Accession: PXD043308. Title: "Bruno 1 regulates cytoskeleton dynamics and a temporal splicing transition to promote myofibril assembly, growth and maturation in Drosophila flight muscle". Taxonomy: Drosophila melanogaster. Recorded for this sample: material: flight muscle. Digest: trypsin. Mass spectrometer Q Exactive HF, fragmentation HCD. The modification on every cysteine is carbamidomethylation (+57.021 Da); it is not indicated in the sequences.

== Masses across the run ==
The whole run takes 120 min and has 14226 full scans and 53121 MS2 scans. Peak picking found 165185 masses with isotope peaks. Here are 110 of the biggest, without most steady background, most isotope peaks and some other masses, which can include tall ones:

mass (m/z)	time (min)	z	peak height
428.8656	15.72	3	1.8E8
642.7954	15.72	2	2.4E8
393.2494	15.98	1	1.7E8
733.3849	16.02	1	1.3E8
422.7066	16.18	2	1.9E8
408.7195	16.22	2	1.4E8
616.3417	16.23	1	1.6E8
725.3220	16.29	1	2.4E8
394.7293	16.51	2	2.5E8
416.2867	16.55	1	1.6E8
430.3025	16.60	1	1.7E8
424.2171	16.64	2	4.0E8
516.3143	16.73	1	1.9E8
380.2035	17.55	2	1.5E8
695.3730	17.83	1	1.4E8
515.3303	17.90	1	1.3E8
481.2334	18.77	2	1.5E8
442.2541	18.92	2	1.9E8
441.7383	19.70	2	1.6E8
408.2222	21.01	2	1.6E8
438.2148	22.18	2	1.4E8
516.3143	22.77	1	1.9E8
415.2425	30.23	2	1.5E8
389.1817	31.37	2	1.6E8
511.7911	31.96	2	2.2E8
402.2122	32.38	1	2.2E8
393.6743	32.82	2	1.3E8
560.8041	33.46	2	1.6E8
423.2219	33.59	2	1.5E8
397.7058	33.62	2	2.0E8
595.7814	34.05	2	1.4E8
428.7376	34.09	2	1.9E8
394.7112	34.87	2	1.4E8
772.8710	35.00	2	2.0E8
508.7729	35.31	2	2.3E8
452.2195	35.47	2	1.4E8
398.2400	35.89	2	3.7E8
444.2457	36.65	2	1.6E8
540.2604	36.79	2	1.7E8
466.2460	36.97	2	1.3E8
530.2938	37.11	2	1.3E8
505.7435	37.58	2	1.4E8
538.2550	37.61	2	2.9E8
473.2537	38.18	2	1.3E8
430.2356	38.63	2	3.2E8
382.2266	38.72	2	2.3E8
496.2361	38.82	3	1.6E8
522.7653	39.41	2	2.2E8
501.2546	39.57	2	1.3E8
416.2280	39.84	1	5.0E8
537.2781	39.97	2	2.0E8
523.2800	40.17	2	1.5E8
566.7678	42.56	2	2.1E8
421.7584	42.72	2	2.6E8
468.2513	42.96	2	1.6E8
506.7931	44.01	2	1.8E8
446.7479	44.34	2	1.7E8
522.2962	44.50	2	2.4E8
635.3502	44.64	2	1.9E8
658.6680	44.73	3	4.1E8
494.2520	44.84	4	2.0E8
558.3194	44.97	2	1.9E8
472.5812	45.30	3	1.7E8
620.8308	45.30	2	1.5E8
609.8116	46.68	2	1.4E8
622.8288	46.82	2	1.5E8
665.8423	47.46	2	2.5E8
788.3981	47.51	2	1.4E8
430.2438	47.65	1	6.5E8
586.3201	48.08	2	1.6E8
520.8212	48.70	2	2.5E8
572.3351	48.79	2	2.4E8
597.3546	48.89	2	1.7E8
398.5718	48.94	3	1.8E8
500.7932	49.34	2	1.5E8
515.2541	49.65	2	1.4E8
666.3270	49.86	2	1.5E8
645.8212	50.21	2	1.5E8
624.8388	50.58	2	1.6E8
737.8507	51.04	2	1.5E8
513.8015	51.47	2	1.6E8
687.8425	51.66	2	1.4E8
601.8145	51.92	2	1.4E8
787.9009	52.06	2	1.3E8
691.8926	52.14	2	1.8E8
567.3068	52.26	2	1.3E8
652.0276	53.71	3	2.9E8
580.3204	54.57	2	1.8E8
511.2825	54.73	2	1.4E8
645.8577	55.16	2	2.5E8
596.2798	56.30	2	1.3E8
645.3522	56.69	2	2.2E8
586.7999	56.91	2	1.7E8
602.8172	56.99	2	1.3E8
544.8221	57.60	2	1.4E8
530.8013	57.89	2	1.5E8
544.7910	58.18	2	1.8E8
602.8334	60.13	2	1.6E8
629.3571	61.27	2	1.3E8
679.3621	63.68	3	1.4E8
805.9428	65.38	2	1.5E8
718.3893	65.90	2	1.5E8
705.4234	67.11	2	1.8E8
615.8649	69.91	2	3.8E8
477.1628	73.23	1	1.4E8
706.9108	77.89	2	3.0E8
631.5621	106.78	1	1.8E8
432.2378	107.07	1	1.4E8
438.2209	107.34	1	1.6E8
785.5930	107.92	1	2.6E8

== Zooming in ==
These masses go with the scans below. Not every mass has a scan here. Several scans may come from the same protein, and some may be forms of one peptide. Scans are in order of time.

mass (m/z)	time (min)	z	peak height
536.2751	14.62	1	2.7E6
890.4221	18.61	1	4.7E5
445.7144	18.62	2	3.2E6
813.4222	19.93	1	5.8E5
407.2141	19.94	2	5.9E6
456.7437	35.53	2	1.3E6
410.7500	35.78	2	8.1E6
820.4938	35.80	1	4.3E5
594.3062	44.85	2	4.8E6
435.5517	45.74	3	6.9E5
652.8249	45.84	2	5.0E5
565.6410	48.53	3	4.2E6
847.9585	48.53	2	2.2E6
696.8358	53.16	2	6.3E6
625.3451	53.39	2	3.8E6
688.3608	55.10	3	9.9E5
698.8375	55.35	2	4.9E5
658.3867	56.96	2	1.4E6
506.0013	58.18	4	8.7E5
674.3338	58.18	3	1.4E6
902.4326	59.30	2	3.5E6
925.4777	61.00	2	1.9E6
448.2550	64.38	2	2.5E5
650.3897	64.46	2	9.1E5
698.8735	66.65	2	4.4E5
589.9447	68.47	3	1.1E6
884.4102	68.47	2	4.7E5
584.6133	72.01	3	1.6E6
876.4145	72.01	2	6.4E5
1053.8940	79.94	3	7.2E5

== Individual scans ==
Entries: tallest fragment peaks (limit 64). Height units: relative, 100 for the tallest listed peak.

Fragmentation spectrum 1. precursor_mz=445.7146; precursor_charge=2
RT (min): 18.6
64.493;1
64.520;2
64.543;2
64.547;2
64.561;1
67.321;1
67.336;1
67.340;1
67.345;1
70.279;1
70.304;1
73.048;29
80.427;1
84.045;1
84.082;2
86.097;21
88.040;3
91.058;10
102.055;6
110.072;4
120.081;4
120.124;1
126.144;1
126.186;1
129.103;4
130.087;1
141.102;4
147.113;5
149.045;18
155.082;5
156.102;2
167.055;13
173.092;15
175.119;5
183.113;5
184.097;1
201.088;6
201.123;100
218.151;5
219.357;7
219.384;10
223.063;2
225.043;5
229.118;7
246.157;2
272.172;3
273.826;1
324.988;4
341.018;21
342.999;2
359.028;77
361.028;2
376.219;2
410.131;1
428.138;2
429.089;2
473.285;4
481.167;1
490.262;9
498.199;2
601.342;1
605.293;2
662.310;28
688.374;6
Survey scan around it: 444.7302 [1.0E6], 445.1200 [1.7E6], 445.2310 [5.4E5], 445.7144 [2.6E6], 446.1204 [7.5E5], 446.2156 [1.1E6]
Rank 1: DLGDNGTAK (confidence 0.99)
Fragment assignments:
- immonium K-NH3, 84.082
- immonium L/I, 86.097
- a1, 88.040
- y1-H2O, 129.103
- y1-NH3, 130.087
- y1, 147.113
- a2, 201.123
- y2, 218.151
- b2, 229.118
- y4, 376.219
- y5, 490.262
- y6, 605.293
- y7, 662.310

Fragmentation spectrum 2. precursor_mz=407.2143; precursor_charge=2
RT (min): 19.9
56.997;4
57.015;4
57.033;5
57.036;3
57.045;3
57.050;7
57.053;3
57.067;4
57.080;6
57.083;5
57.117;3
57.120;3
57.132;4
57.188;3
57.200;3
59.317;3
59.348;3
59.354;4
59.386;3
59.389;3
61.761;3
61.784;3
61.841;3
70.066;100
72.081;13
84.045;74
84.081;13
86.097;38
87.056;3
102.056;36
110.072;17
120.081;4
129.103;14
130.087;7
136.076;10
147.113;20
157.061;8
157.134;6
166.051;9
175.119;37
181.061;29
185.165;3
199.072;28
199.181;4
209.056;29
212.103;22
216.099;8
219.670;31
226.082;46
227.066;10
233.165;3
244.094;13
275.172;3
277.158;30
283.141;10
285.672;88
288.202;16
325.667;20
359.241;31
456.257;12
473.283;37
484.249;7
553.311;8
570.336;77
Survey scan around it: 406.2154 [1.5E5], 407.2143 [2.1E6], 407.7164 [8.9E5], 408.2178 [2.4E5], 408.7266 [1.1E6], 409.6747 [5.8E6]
Rank 1: ENPNAIR (confidence 0.99)
Fragment assignments:
- immonium P, 70.066
- immonium E-H2O, 84.045
- immonium L/I, 86.097
- immonium N, 87.056
- a1, 102.056
- y1, 175.119
- NP internal, 212.103
- a2, 216.099
- b2-H2O, 226.082
- b2-NH3, 227.066
- b2, 244.094
- y5-NH3++, 277.158
- PNA internal, 283.141
- y5++, 285.672
- y2, 288.202
- y3, 359.241
- y4-NH3, 456.257
- y4, 473.283
- y5-NH3, 553.311
- y5, 570.336

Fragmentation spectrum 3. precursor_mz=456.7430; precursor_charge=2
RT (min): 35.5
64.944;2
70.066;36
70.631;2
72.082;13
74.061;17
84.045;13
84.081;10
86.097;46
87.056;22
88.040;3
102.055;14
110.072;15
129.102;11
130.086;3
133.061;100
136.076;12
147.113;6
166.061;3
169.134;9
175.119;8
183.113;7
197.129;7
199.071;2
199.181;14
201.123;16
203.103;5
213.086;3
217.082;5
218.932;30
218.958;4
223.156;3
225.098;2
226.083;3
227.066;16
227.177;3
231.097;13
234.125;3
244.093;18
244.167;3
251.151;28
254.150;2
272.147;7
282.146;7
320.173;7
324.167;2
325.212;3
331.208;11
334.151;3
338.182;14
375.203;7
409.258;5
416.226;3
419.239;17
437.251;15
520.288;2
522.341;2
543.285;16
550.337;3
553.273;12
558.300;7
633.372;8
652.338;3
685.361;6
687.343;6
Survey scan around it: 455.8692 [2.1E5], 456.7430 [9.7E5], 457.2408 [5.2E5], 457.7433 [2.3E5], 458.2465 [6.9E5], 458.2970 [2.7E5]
Rank 1: LHSVITEN (confidence 0.95)
Fragment assignments:
- immonium V, 72.082
- immonium T, 74.061
- immonium E-H2O, 84.045
- immonium L/I, 86.097
- immonium N, 87.056
- immonium E, 102.055
- immonium H, 110.072
- y1, 133.061
- TE-CO internal, 203.103
- TE-H2O internal, 213.086
- a2, 223.156
- HS internal, 225.098
- TE internal, 231.097
- y2-H2O, 244.093
- b2, 251.151
- b3-H2O, 320.173
- HSV internal, 324.167
- b3, 338.182
- a4, 409.258
- b4-H2O, 419.239
- b4, 437.251
- a5, 522.341
- b5, 550.337
- b6-H2O, 633.372

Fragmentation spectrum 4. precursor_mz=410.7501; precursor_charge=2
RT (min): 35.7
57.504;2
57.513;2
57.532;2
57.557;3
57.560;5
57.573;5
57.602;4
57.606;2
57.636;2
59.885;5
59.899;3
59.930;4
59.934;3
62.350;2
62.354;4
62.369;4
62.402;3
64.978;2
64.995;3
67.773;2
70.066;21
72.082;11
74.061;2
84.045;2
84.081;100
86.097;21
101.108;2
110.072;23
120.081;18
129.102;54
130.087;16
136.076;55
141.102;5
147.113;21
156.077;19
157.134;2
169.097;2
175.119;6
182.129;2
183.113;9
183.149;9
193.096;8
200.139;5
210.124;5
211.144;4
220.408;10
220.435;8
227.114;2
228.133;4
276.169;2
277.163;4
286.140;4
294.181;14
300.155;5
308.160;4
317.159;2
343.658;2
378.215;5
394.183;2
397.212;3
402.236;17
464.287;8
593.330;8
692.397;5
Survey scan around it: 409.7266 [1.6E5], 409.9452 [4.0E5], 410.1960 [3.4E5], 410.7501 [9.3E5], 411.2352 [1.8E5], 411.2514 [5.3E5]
Rank 1: KVEGLFK (confidence 0.99)
Fragment assignments:
- immonium V, 72.082
- immonium E-H2O, 84.045
- immonium K-NH3, 84.081
- immonium L/I, 86.097
- a1, 101.108
- immonium F, 120.081
- y1-H2O, 129.102
- y1-NH3, 130.087
- y1, 147.113
- b2-NH3, 211.144
- y2-H2O, 276.169
- VEG internal, 286.140
- y2, 294.181
- EGL internal, 300.155
- b4-NH3, 397.212
- precursor-NH3++, 402.236
- y4, 464.287
- y5, 593.330
- y6, 692.397

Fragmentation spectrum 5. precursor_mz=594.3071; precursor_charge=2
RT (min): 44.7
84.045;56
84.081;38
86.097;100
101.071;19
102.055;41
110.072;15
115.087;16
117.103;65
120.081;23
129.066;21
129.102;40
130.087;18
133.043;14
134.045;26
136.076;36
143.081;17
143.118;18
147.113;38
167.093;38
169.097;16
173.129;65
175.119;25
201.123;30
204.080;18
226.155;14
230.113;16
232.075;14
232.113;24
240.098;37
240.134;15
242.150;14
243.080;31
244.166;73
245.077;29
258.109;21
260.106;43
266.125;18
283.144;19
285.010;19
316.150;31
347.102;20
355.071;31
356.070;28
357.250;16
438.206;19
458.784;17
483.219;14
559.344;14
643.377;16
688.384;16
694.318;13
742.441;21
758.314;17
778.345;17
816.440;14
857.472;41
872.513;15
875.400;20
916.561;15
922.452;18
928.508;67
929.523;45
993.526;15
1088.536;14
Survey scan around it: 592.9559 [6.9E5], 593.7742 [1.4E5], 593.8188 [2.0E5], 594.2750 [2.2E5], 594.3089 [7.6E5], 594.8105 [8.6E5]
Rank 1: VCADVQSALPK (confidence 0.99)
Fragment assignments:
- immonium Q-NH3, 84.045
- immonium K-NH3, 84.081
- immonium L/I, 86.097
- immonium Q, 101.071
- y1-H2O, 129.102
- y1-NH3, 130.087
- immonium C(cam), 133.043
- y1, 147.113
- y2-H2O, 226.155
- a2, 232.113
- y2, 244.166
- b2, 260.106
- CAD internal, 347.102
- y3, 357.250
- y6, 643.377
- y7, 742.441
- y8, 857.472
- y9, 928.508
- y10, 1088.536

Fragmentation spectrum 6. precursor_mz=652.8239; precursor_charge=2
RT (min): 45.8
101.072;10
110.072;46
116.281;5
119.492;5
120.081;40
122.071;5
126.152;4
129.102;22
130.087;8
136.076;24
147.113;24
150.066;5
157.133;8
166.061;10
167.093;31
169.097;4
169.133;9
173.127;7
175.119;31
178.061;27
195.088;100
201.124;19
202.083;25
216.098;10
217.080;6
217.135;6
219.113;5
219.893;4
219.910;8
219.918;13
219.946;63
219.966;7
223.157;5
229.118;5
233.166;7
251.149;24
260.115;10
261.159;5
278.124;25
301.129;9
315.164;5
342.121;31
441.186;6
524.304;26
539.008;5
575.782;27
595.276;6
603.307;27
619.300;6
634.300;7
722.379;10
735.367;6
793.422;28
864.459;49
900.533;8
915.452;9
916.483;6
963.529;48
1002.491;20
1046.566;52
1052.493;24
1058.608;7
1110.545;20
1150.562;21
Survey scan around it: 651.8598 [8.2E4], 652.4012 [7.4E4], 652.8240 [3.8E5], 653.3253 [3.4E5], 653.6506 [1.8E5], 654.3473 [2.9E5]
Rank 1: GHM[Oxidation]VAAAFESLR (confidence 0.99)
Fragment assignments:
- immonium H, 110.072
- immonium F, 120.081
- a2, 167.093
- y1, 175.119
- b2, 195.088
- b3-CH4SO, 278.124
- b3, 342.121
- b4, 441.186
- y6, 722.379
- y7, 793.422
- y8, 864.459
- y9, 963.529
- y10-CH4SO, 1046.566
- y10, 1110.545

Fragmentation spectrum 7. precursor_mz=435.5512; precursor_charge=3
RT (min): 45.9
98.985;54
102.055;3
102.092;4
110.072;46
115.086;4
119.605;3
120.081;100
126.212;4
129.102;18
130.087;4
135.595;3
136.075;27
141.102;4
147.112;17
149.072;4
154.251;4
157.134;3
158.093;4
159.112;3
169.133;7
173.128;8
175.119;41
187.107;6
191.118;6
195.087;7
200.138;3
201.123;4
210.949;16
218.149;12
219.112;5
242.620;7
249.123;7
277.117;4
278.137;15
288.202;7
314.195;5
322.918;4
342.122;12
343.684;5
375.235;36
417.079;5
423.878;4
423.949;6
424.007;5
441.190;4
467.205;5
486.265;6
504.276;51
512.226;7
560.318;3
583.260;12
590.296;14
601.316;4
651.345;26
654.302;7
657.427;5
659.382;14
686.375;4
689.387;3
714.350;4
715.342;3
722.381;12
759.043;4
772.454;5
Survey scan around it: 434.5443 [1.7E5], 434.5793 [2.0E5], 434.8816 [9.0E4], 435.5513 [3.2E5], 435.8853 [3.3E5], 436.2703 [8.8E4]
The same neutral mass as scan 6, in a different charge state and at about the same time. Recurring here: that scan's b2, b3, b4, y1 and y6.
Rank 1: GHM[Oxidation]VAAAFESLR (confidence 0.99)
Fragment assignments:
- immonium E, 102.055
- immonium H, 110.072
- immonium F, 120.081
- y1-NH3, 158.093
- SL-CO internal, 173.128
- y1, 175.119
- AF-CO internal, 191.118
- b2, 195.087
- SL internal, 201.123
- AF internal, 219.112
- FE-CO internal, 249.123
- FE internal, 277.117
- y2, 288.202
- b3, 342.122
- y3, 375.235
- b4, 441.190
- y4-H2O, 486.265
- y4, 504.276
- b5, 512.226
- b6, 583.260
- y5, 651.345
- b7, 654.302
- y6, 722.381

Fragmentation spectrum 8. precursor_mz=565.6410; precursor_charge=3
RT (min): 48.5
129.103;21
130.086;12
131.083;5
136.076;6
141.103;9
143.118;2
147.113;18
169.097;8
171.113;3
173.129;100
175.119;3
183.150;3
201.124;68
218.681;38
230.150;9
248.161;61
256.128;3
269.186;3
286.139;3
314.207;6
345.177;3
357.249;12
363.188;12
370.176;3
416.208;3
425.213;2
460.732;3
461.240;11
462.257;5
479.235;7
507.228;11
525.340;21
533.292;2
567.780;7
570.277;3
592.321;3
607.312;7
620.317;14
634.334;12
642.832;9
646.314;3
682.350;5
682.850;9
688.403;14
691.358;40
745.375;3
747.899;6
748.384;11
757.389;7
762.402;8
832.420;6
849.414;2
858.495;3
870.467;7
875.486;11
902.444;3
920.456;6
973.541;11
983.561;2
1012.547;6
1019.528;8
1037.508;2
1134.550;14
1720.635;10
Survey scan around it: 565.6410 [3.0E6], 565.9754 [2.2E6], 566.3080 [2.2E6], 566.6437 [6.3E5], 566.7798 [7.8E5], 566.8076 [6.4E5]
Rank 1: SLLPASNHLQTAVDTK (confidence 0.99)
Fragment assignments:
- y1-H2O, 129.103
- y1-NH3, 130.086
- PA-CO internal, 141.103
- AV-CO internal, 143.118
- y1, 147.113
- PA internal, 169.097
- AV internal, 171.113
- a2, 173.129
- b2, 201.124
- y2-H2O, 230.150
- y2, 248.161
- PAS internal, 256.128
- AVD internal, 286.139
- b3, 314.207
- y3-H2O, 345.177
- y3, 363.188
- y13+++, 461.240
- y4, 462.257
- PASNH internal, 507.228
- y5, 533.292
- y11++, 607.312
- PASNHL internal, 620.317
- y12++, 642.832
- y13-H2O++, 682.350
- y13-NH3++, 682.850
- y13++, 691.358
- y7-NH3, 745.375
- y14++, 747.899
- y7, 762.402
- y8, 875.486
- y9, 1012.547

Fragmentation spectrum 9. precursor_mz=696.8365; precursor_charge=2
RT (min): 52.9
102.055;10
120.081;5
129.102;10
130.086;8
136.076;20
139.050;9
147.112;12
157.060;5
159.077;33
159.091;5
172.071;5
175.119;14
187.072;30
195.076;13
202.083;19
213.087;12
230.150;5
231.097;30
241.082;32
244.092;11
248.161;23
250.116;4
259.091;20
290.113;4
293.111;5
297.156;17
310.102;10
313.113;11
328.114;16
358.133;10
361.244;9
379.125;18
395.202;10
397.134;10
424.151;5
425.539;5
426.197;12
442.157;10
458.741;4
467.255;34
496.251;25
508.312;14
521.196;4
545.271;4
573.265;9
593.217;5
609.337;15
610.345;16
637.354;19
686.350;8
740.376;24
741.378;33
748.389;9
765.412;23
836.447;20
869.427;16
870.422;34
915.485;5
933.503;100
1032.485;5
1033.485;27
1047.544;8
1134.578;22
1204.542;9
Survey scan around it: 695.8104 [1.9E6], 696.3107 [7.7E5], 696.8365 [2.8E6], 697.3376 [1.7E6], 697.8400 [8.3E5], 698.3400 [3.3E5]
Rank 1: EESNPAQEFLTK (confidence 0.99)
Fragment assignments:
- a1, 102.055
- immonium F, 120.081
- y1-H2O, 129.102
- y1-NH3, 130.086
- y1, 147.112
- SN internal, 202.083
- y2-H2O, 230.150
- a2, 231.097
- b2-H2O, 241.082
- y2, 248.161
- b2, 259.091
- PAQ internal, 297.156
- b3-H2O, 328.114
- y3, 361.244
- PAQE internal, 426.197
- b4-H2O, 442.157
- y8-NH3++, 458.741
- y8++, 467.255
- y4, 508.312
- PAQEF internal, 573.265
- y5, 637.354
- PAQEFL internal, 686.350
- y6-NH3, 748.389
- y6, 765.412
- y7, 836.447
- y8-H2O, 915.485
- y8, 933.503
- y9, 1047.544
- y10, 1134.578
Likely also present: DAGNYEMITGYR/2 at m/z 695.31, with y1 175.119, b2 187.072, b3 244.092, b4 358.133, y3 395.202, y4 496.251, b5 521.196, y5 609.337, y6 740.376, y8 1032.485

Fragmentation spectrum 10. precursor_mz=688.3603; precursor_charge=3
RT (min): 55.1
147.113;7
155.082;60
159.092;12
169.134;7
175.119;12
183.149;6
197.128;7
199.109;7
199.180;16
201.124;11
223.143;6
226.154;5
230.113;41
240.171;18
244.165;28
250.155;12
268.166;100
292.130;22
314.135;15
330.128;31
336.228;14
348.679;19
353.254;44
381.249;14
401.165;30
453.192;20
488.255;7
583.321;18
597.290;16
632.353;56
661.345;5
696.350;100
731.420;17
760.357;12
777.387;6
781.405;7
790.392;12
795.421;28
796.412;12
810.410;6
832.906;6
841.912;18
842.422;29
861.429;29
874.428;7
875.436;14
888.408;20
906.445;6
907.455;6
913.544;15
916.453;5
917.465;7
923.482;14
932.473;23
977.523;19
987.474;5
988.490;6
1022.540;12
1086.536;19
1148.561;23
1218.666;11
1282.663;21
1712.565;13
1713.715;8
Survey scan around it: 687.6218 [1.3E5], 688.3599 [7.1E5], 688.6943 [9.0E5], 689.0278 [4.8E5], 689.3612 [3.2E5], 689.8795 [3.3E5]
Rank 1: GPLLPTDSPVYQVPM[Oxidation]AHPK (confidence 0.99)
Fragment assignments:
- y1, 147.113
- b2, 155.082
- PV-CO internal, 169.134
- PV internal, 197.128
- PT internal, 199.109
- y2-H2O, 226.154
- a3, 240.171
- y2, 244.165
- b3-H2O, 250.155
- b3, 268.166
- YQ internal, 292.130
- PTD internal, 314.135
- y6++, 348.679
- a4, 353.254
- b4, 381.249
- PTDS internal, 401.165
- PM[Oxidation]AH internal, 453.192
- PTDSPV internal, 597.290
- y6-CH4SO, 632.353
- y6, 696.350
- y7-CH4SO, 731.420
- b8, 781.405
- y7, 795.421
- y15-H2O++, 832.906
- y15++, 841.912
- y8-NH3, 906.445
- y8-NH3 M+1, 907.455
- y8, 923.482
- b10, 977.523
- y9-CH4SO, 1022.540
- y9, 1086.536
- y11-CH4SO, 1218.666
- y11, 1282.663

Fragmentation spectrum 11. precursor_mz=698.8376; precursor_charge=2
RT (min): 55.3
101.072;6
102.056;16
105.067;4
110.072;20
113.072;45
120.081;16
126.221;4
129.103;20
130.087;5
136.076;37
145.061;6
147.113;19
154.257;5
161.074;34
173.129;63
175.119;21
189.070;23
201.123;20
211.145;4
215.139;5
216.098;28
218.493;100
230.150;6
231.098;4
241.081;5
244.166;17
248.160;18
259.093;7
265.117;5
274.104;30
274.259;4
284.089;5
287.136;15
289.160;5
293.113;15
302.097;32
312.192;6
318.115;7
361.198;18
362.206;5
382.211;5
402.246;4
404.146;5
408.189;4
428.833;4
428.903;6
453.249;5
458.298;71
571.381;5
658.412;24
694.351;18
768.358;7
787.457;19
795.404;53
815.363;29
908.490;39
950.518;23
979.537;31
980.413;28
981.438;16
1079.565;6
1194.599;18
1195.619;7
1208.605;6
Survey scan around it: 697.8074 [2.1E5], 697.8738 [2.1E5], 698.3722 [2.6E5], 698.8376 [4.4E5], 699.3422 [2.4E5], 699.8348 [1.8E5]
Rank 1: GMEEYESLPLTK (confidence 0.99)
Fragment assignments:
- immonium E, 102.056
- y1-H2O, 129.103
- y1-NH3, 130.087
- immonium Y, 136.076
- y1, 147.113
- a2, 161.074
- b2, 189.070
- y2-H2O, 230.150
- y2, 248.160
- PLT internal, 312.192
- b3, 318.115
- y4, 458.298
- y5, 571.381
- y6, 658.412
- y7, 787.457
- y8, 950.518
- y9, 1079.565
- y10, 1208.605

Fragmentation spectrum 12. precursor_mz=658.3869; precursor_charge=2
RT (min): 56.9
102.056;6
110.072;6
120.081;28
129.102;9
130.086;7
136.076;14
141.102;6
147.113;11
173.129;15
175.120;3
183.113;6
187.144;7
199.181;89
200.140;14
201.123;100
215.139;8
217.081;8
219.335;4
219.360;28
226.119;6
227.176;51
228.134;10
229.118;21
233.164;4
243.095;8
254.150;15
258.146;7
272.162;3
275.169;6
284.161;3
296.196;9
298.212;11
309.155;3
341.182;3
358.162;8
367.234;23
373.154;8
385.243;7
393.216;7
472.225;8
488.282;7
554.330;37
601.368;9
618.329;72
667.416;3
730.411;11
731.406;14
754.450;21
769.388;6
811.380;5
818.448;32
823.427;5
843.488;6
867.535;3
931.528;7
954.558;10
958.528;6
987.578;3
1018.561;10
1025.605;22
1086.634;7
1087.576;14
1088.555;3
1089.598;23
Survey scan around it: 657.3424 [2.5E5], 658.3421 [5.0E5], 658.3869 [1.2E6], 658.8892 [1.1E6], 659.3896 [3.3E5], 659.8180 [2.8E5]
Rank 1: LIASISLPQM[Oxidation]VK (confidence 0.99)
Fragment assignments:
- y1-H2O, 129.102
- y1-NH3, 130.086
- y1, 147.113
- a2, 199.181
- b2, 227.176
- IAS-H2O internal, 254.150
- IAS internal, 272.162
- b3, 298.212
- b4-H2O, 367.234
- PQM[Oxidation] internal, 373.154
- b4, 385.243
- y3, 393.216
- PQM[Oxidation]V internal, 472.225
- y5-CH4SO, 554.330
- y5, 618.329
- y6-CH4SO, 667.416
- y6, 731.406
- y7-CH4SO, 754.450
- y7, 818.448
- y8-CH4SO, 867.535
- y8, 931.528
- y9-CH4SO, 954.558
- y9, 1018.561
- y10-CH4SO, 1025.605
- y10, 1089.598

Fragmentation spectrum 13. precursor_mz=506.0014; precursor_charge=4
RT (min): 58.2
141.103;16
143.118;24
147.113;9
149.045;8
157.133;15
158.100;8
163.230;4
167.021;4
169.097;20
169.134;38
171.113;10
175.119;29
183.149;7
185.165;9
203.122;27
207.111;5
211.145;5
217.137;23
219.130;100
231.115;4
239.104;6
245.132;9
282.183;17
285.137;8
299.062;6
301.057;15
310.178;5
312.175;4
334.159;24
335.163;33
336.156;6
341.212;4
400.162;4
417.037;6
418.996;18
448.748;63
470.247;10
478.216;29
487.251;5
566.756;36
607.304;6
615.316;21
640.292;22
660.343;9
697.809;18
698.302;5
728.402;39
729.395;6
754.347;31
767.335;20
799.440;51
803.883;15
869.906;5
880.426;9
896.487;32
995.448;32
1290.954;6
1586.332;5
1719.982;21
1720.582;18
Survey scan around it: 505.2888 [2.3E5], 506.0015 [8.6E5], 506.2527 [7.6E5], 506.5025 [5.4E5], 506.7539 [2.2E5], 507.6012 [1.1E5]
Rank 1: VALMVIDFHDICHGTHR (confidence 0.99)
Fragment assignments:
- a2, 143.118
- b2, 171.113
- y1, 175.119
- y2, 312.175
- DFH internal, 400.162
- y4, 470.247
- y9++, 566.756
- y5, 607.304
- y10++, 640.292
- y11++, 697.809
- y12++, 754.347
- y6, 767.335
- y13++, 803.883
- y7, 880.426
- y8, 995.448

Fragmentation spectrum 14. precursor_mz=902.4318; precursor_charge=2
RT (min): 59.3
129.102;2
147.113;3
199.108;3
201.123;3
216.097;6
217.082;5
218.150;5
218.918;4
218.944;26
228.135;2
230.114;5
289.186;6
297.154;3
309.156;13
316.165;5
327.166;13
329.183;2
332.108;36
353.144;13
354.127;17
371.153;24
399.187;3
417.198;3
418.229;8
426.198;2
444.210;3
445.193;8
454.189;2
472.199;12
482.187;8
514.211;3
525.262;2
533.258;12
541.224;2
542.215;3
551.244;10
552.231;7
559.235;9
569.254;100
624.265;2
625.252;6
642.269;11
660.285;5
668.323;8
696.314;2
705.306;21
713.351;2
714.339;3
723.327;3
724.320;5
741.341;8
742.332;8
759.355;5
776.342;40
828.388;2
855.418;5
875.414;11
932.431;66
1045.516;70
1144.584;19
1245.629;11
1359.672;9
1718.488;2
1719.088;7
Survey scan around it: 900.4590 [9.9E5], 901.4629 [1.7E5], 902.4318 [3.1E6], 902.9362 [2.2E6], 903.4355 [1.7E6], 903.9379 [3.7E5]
Rank 1: TDDLNTVLGVAGDDEAAK (confidence 0.99)
Fragment assignments:
- y1-H2O, 129.102
- y1, 147.113
- y2-NH3, 201.123
- NT internal, 216.097
- b2, 217.082
- y2, 218.150
- LN internal, 228.135
- y3, 289.186
- LNT internal, 329.183
- b3, 332.108
- a4, 417.198
- y4, 418.229
- DLNT internal, 444.210
- b4, 445.193
- y5, 533.258
- b5-H2O, 541.224
- b5-NH3, 542.215
- b5, 559.235
- b6-H2O, 642.269
- b6, 660.285
- y7, 705.306
- b7-H2O, 741.341
- b7-NH3, 742.332
- b7, 759.355
- y8, 776.342
- b8-NH3, 855.418
- y9, 875.414
- y10, 932.431
- y11, 1045.516
- y12, 1144.584
- y13, 1245.629
- y14, 1359.672

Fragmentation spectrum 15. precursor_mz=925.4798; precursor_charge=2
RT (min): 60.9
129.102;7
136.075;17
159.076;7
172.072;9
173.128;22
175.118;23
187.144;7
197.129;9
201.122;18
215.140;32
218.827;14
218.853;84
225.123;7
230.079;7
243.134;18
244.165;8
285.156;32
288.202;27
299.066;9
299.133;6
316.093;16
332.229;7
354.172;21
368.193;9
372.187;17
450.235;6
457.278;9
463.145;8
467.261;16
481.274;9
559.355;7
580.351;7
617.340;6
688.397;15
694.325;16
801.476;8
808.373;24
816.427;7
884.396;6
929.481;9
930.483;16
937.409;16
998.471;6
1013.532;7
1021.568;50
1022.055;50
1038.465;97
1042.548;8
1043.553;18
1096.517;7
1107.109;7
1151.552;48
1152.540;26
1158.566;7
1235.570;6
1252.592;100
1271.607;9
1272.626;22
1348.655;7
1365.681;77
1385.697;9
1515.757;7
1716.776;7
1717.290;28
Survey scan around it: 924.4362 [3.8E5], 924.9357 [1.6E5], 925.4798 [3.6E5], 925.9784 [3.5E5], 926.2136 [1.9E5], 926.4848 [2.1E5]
Rank 1: TVNGLLTITENNNGFSR (confidence 0.90)
Fragment assignments:
- NG internal, 172.072
- a2, 173.128
- y1, 175.118
- LT-CO internal, 187.144
- LT-H2O internal, 197.129
- b2, 201.122
- LT internal, 215.140
- NGL internal, 285.156
- b4-H2O, 354.172
- b4, 372.187
- b5-H2O, 467.261
- b6-H2O, 580.351
- y6, 694.325
- y7, 808.373
- y8, 937.409
- y9, 1038.465
- y10, 1151.552
- y11-NH3, 1235.570
- y11, 1252.592
- y12-NH3, 1348.655
- y12, 1365.681

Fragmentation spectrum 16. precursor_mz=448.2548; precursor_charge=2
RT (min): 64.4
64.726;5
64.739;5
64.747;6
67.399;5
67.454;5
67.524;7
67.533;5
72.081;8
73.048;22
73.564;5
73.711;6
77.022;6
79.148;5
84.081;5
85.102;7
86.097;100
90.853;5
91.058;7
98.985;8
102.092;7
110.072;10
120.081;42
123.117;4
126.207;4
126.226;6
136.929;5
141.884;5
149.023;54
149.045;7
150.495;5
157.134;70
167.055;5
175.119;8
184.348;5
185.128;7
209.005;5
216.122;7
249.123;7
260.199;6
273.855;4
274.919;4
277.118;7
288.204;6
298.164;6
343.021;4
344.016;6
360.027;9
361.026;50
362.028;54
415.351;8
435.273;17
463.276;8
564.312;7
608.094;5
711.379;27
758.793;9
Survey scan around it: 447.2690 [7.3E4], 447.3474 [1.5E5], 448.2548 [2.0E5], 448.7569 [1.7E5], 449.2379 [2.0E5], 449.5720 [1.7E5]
Rank 1: AIFEFLR (confidence 0.99)
Fragment assignments:
- immonium L/I, 86.097
- immonium F, 120.081
- a2, 157.134
- y1, 175.119
- b2, 185.128
- y2, 288.204
- y3, 435.273
- y4, 564.312
- y5, 711.379

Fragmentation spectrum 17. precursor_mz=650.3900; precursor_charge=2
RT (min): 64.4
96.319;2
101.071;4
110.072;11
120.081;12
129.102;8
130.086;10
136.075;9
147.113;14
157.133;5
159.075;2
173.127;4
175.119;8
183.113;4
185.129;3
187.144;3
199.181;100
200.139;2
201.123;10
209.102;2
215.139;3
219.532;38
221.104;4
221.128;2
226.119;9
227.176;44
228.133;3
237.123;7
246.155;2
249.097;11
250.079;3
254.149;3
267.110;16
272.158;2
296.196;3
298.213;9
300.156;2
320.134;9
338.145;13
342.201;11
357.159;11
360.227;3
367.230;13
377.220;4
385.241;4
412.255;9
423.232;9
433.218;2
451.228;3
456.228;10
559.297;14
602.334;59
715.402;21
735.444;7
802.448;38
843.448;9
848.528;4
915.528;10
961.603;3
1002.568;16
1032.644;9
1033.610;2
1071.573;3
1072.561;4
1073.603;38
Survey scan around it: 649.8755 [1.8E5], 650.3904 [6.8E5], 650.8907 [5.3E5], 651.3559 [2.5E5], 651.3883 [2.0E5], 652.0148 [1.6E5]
Relative to scan 12, the neutral mass is about 15.99 Da lighter. Recurring here: that scan's b2, b3, b4 and y1. Shifted by that mass: scan 12's y3 to 377.220, y5 to 602.334, y7 to 802.448, y8 to 915.528, y9 to 1002.568.
Rank 1: LIASISLPQMVK (confidence 0.99)
Fragment assignments:
- immonium Q, 101.071
- y1-H2O, 129.102
- y1-NH3, 130.086
- y1, 147.113
- IA-CO internal, 157.133
- AS internal, 159.075
- SI-CO internal, 173.127
- SI-H2O internal, 183.113
- IA internal, 185.129
- a2, 199.181
- SI internal, 201.123
- PQ internal, 226.119
- b2, 227.176
- IAS-H2O internal, 254.149
- IAS internal, 272.158
- b3, 298.213
- PQM internal, 357.159
- b4-H2O, 367.230
- y3, 377.220
- b4, 385.241
- PQMV internal, 456.228
- y5, 602.334
- y7, 802.448
- y8, 915.528
- y9, 1002.568
- y10, 1073.603

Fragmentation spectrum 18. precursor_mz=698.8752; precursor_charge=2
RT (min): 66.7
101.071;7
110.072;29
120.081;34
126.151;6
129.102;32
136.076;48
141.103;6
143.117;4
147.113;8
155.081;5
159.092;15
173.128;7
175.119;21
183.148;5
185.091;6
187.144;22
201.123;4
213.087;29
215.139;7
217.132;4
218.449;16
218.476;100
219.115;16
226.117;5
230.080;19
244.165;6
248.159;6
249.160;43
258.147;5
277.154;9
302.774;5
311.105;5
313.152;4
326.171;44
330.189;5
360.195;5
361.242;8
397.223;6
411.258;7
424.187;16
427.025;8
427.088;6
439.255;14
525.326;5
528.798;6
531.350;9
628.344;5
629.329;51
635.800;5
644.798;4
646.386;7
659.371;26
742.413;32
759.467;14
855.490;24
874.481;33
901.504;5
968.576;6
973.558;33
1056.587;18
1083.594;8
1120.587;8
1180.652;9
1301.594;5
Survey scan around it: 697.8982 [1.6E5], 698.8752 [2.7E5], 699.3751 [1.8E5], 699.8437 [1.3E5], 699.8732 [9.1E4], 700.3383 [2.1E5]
Rank 1: IYM[Oxidation]VDIDGLLTK (confidence 0.99)
Fragment assignments:
- y1-H2O, 129.102
- immonium Y, 136.076
- y1, 147.113
- y2, 248.159
- a2, 249.160
- b2, 277.154
- y3, 361.242
- b3, 424.187
- y5, 531.350
- y6, 646.386
- y7, 759.467
- y8, 874.481
- y9, 973.558
- y10-CH4SO, 1056.587
- y10, 1120.587
Likely also present: TLPDLILPVEER/2 at m/z 697.90, with y1 175.119, b2 215.139, y5 629.329, y6 742.413, y7 855.490, y8 968.576, y10 1180.652

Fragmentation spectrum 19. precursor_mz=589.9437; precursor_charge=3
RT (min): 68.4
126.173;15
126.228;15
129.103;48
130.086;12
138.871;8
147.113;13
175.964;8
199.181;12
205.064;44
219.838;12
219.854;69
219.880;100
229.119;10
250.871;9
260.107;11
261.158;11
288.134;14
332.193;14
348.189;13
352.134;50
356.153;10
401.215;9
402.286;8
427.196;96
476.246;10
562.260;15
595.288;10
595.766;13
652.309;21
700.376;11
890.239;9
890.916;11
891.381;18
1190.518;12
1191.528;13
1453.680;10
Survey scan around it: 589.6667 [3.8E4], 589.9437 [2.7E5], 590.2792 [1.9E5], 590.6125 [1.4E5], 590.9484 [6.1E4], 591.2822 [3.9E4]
Rank 1: M[Oxidation]GFLIDALCHFDANK (confidence 0.99)
Fragment assignments:
- y1-H2O, 129.103
- y1-NH3, 130.086
- y1, 147.113
- b2, 205.064
- y2, 261.158
- b3-CH4SO, 288.134
- y3, 332.193
- b3, 352.134
- y10++, 595.766
- y11++, 652.309
- y7, 891.381
- y10, 1190.518
- y10 M+1, 1191.528

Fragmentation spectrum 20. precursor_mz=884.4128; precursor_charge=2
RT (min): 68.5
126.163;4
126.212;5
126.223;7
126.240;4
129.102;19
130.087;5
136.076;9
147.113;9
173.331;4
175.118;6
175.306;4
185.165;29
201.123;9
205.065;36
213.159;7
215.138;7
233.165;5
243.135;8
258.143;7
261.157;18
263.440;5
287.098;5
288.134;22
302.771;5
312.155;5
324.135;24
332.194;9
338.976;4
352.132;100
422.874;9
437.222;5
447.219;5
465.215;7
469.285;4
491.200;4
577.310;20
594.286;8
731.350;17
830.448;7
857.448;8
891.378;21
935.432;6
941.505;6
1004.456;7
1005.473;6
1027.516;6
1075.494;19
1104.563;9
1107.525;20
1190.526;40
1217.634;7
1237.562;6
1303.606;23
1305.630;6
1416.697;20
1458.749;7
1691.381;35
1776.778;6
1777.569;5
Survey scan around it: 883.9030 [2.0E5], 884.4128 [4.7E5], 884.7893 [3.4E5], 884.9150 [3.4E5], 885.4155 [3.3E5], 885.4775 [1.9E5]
Same neutral mass as scan 19, at another charge and at about the same time. The peaks in common include that scan's b2, b3, y1, y2, y3, y7 and y10.
Rank 1: M[Oxidation]GFLIDALCHFDANK (confidence 0.99)
Fragment assignments:
- y1-H2O, 129.102
- y1-NH3, 130.087
- y1, 147.113
- b2, 205.065
- y2, 261.157
- b3-CH4SO, 288.134
- a3, 324.135
- y3, 332.194
- b3, 352.132
- a4, 437.222
- y4, 447.219
- b4, 465.215
- y5, 594.286
- y6, 731.350
- y7, 891.378
- y8, 1004.456
- y9, 1075.494
- y10, 1190.526
- y11, 1303.606
- y12, 1416.697

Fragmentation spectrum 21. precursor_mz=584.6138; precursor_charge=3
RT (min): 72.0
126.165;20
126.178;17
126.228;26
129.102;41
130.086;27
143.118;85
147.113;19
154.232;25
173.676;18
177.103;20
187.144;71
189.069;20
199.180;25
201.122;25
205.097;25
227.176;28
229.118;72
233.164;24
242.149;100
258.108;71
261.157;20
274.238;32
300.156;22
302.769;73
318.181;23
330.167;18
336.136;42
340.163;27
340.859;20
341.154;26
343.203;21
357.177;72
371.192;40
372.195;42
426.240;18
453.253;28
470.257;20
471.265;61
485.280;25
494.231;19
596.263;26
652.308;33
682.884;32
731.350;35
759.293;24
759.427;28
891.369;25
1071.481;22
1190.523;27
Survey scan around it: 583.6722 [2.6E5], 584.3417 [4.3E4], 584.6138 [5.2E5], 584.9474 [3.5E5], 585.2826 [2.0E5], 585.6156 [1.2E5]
Compared with scan 19, the neutral mass is about 15.99 Da lighter. The peaks in common include scan 19's y1, y2, y7, y10 and y11++. Shifted by that mass: scan 19's b2 to 189.069, b3 to 336.136.
Rank 1: MGFLIDALCHFDANK (confidence 0.99)
Fragment assignments:
- y1-H2O, 129.102
- y1-NH3, 130.086
- y1, 147.113
- b2, 189.069
- y2, 261.157
- IDA internal, 300.156
- GFL internal, 318.181
- b3, 336.136
- y6-H2O++, 357.177
- y8-NH3++, 494.231
- y11++, 652.308
- y6, 731.350
- y7, 891.369
- y10, 1190.523

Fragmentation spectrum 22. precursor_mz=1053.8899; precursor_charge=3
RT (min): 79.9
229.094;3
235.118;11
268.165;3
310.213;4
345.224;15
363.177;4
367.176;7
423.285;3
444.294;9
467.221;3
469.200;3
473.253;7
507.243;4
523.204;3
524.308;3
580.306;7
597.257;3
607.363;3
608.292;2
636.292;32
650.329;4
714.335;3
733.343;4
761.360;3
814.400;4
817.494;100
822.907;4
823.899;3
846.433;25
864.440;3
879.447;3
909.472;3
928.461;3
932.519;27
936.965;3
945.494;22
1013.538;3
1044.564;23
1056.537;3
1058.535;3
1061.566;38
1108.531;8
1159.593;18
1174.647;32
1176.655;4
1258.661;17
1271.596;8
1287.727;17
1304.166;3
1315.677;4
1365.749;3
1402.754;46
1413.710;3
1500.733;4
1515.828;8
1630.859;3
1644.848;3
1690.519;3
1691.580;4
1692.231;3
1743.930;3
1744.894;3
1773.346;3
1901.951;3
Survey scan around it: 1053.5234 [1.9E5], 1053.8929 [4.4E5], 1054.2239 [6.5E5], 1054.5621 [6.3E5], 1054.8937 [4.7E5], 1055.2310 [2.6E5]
Rank 1: PHQCLPIVVDVGTNNIDLLEDPLYVGLR (confidence 0.99)
Fragment assignments:
- NN internal, 229.094
- b2, 235.118
- PIV internal, 310.213
- y3, 345.224
- b3, 363.177
- b6++, 367.176
- y4, 444.294
- b8++, 473.253
- b4, 523.204
- PIVVD internal, 524.308
- b10++, 580.306
- y5, 607.363
- b5, 636.292
- b6, 733.343
- b15-NH3++, 814.400
- y7, 817.494
- b15++, 822.907
- b7, 846.433
- b16++, 879.447
- b8-NH3, 928.461
- y8, 932.519
- b17++, 936.965
- b8, 945.494
- b9, 1044.564
- y19++, 1058.535
- y9, 1061.566
- b10, 1159.593
- y10, 1174.647
- b11, 1258.661
- y11, 1287.727
- b12, 1315.677
- y12, 1402.754
- y13, 1515.828
- y15, 1743.930

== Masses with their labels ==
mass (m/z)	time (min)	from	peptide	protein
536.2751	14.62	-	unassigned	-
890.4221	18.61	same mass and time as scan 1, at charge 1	DLGDNGTAK	GH07286p (Q9VD14)
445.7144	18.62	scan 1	DLGDNGTAK	GH07286p (Q9VD14)
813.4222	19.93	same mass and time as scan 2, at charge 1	ENPNAIR	GH07286p (Q9VD14)
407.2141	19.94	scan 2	ENPNAIR	GH07286p (Q9VD14)
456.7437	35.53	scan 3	LHSVITEN	5-formyltetrahydrofolate cyclo-ligase (H9XQB1)
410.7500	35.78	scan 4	KVEGLFK	Nplp2
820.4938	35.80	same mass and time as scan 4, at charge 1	KVEGLFK	Nplp2
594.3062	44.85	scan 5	VCADVQSALPK	GH07286p (Q9VD14)
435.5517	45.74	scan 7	GHM[Oxidation]VAAAFESLR	GH07286p (Q9VD14)
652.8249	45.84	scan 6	GHM[Oxidation]VAAAFESLR	GH07286p (Q9VD14)
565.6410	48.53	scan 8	SLLPASNHLQTAVDTK	GH07286p (Q9VD14)
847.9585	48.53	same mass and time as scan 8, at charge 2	SLLPASNHLQTAVDTK	GH07286p (Q9VD14)
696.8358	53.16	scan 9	EESNPAQEFLTK	Nplp2
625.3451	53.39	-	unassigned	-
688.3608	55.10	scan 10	GPLLPTDSPVYQVPM[Oxidation]AHPK	GH07286p (Q9VD14)
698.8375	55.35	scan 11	GMEEYESLPLTK	5-formyltetrahydrofolate cyclo-ligase (H9XQB1)
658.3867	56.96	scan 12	LIASISLPQM[Oxidation]VK	GH07286p (Q9VD14)
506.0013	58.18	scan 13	VALMVIDFHDICHGTHR	GH07286p (Q9VD14)
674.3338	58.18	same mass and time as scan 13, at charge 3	VALMVIDFHDICHGTHR	GH07286p (Q9VD14)
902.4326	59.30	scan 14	TDDLNTVLGVAGDDEAAK	GH07286p (Q9VD14)
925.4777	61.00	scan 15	TVNGLLTITENNNGFSR	GH07286p (Q9VD14)
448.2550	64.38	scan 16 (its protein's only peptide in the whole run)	AIFEFLR	alpha-Est10 (rests on one peptide)
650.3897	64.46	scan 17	LIASISLPQMVK	GH07286p (Q9VD14)
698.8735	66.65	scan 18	IYM[Oxidation]VDIDGLLTK	Men-b
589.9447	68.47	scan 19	M[Oxidation]GFLIDALCHFDANK	GH07286p (Q9VD14)
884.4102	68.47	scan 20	M[Oxidation]GFLIDALCHFDANK	GH07286p (Q9VD14)
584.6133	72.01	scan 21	MGFLIDALCHFDANK	GH07286p (Q9VD14)
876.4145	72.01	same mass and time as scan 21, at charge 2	MGFLIDALCHFDANK	GH07286p (Q9VD14)
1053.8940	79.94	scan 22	PHQCLPIVVDVGTNNIDLLEDPLYVGLR	Men-b

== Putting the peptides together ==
- Scans 1, 2, 5, 6, 7, 8, 10, 12, 13, 14, 15, 17, 19, 20 and 21: 11 peptides of GH07286p (Dmel\CG13850, Q9VD14). These scans cover residues 60-71, 96-112, 163-171, 178-207, 263-273, 418-436, 451-481 and 489-512 of its 564 residues.
- Scans 3 and 11: 2 peptides of 5-formyltetrahydrofolate cyclo-ligase (CG34424-RA, H9XQB1). These scans cover residues 114-125 and 213-220 of its 220 residues.
- Scans 4 and 9: 2 peptides of Neuropeptide-like 2 (Nplp2, Q9VU58). These scans cover residues 25-36 and 55-61 of its 86 residues.
- Scans 18 and 22: 2 peptides of Malic enzyme (Men-b, E1JIZ4). These scans cover residues 223-250 and 369-380 of its 624 residues.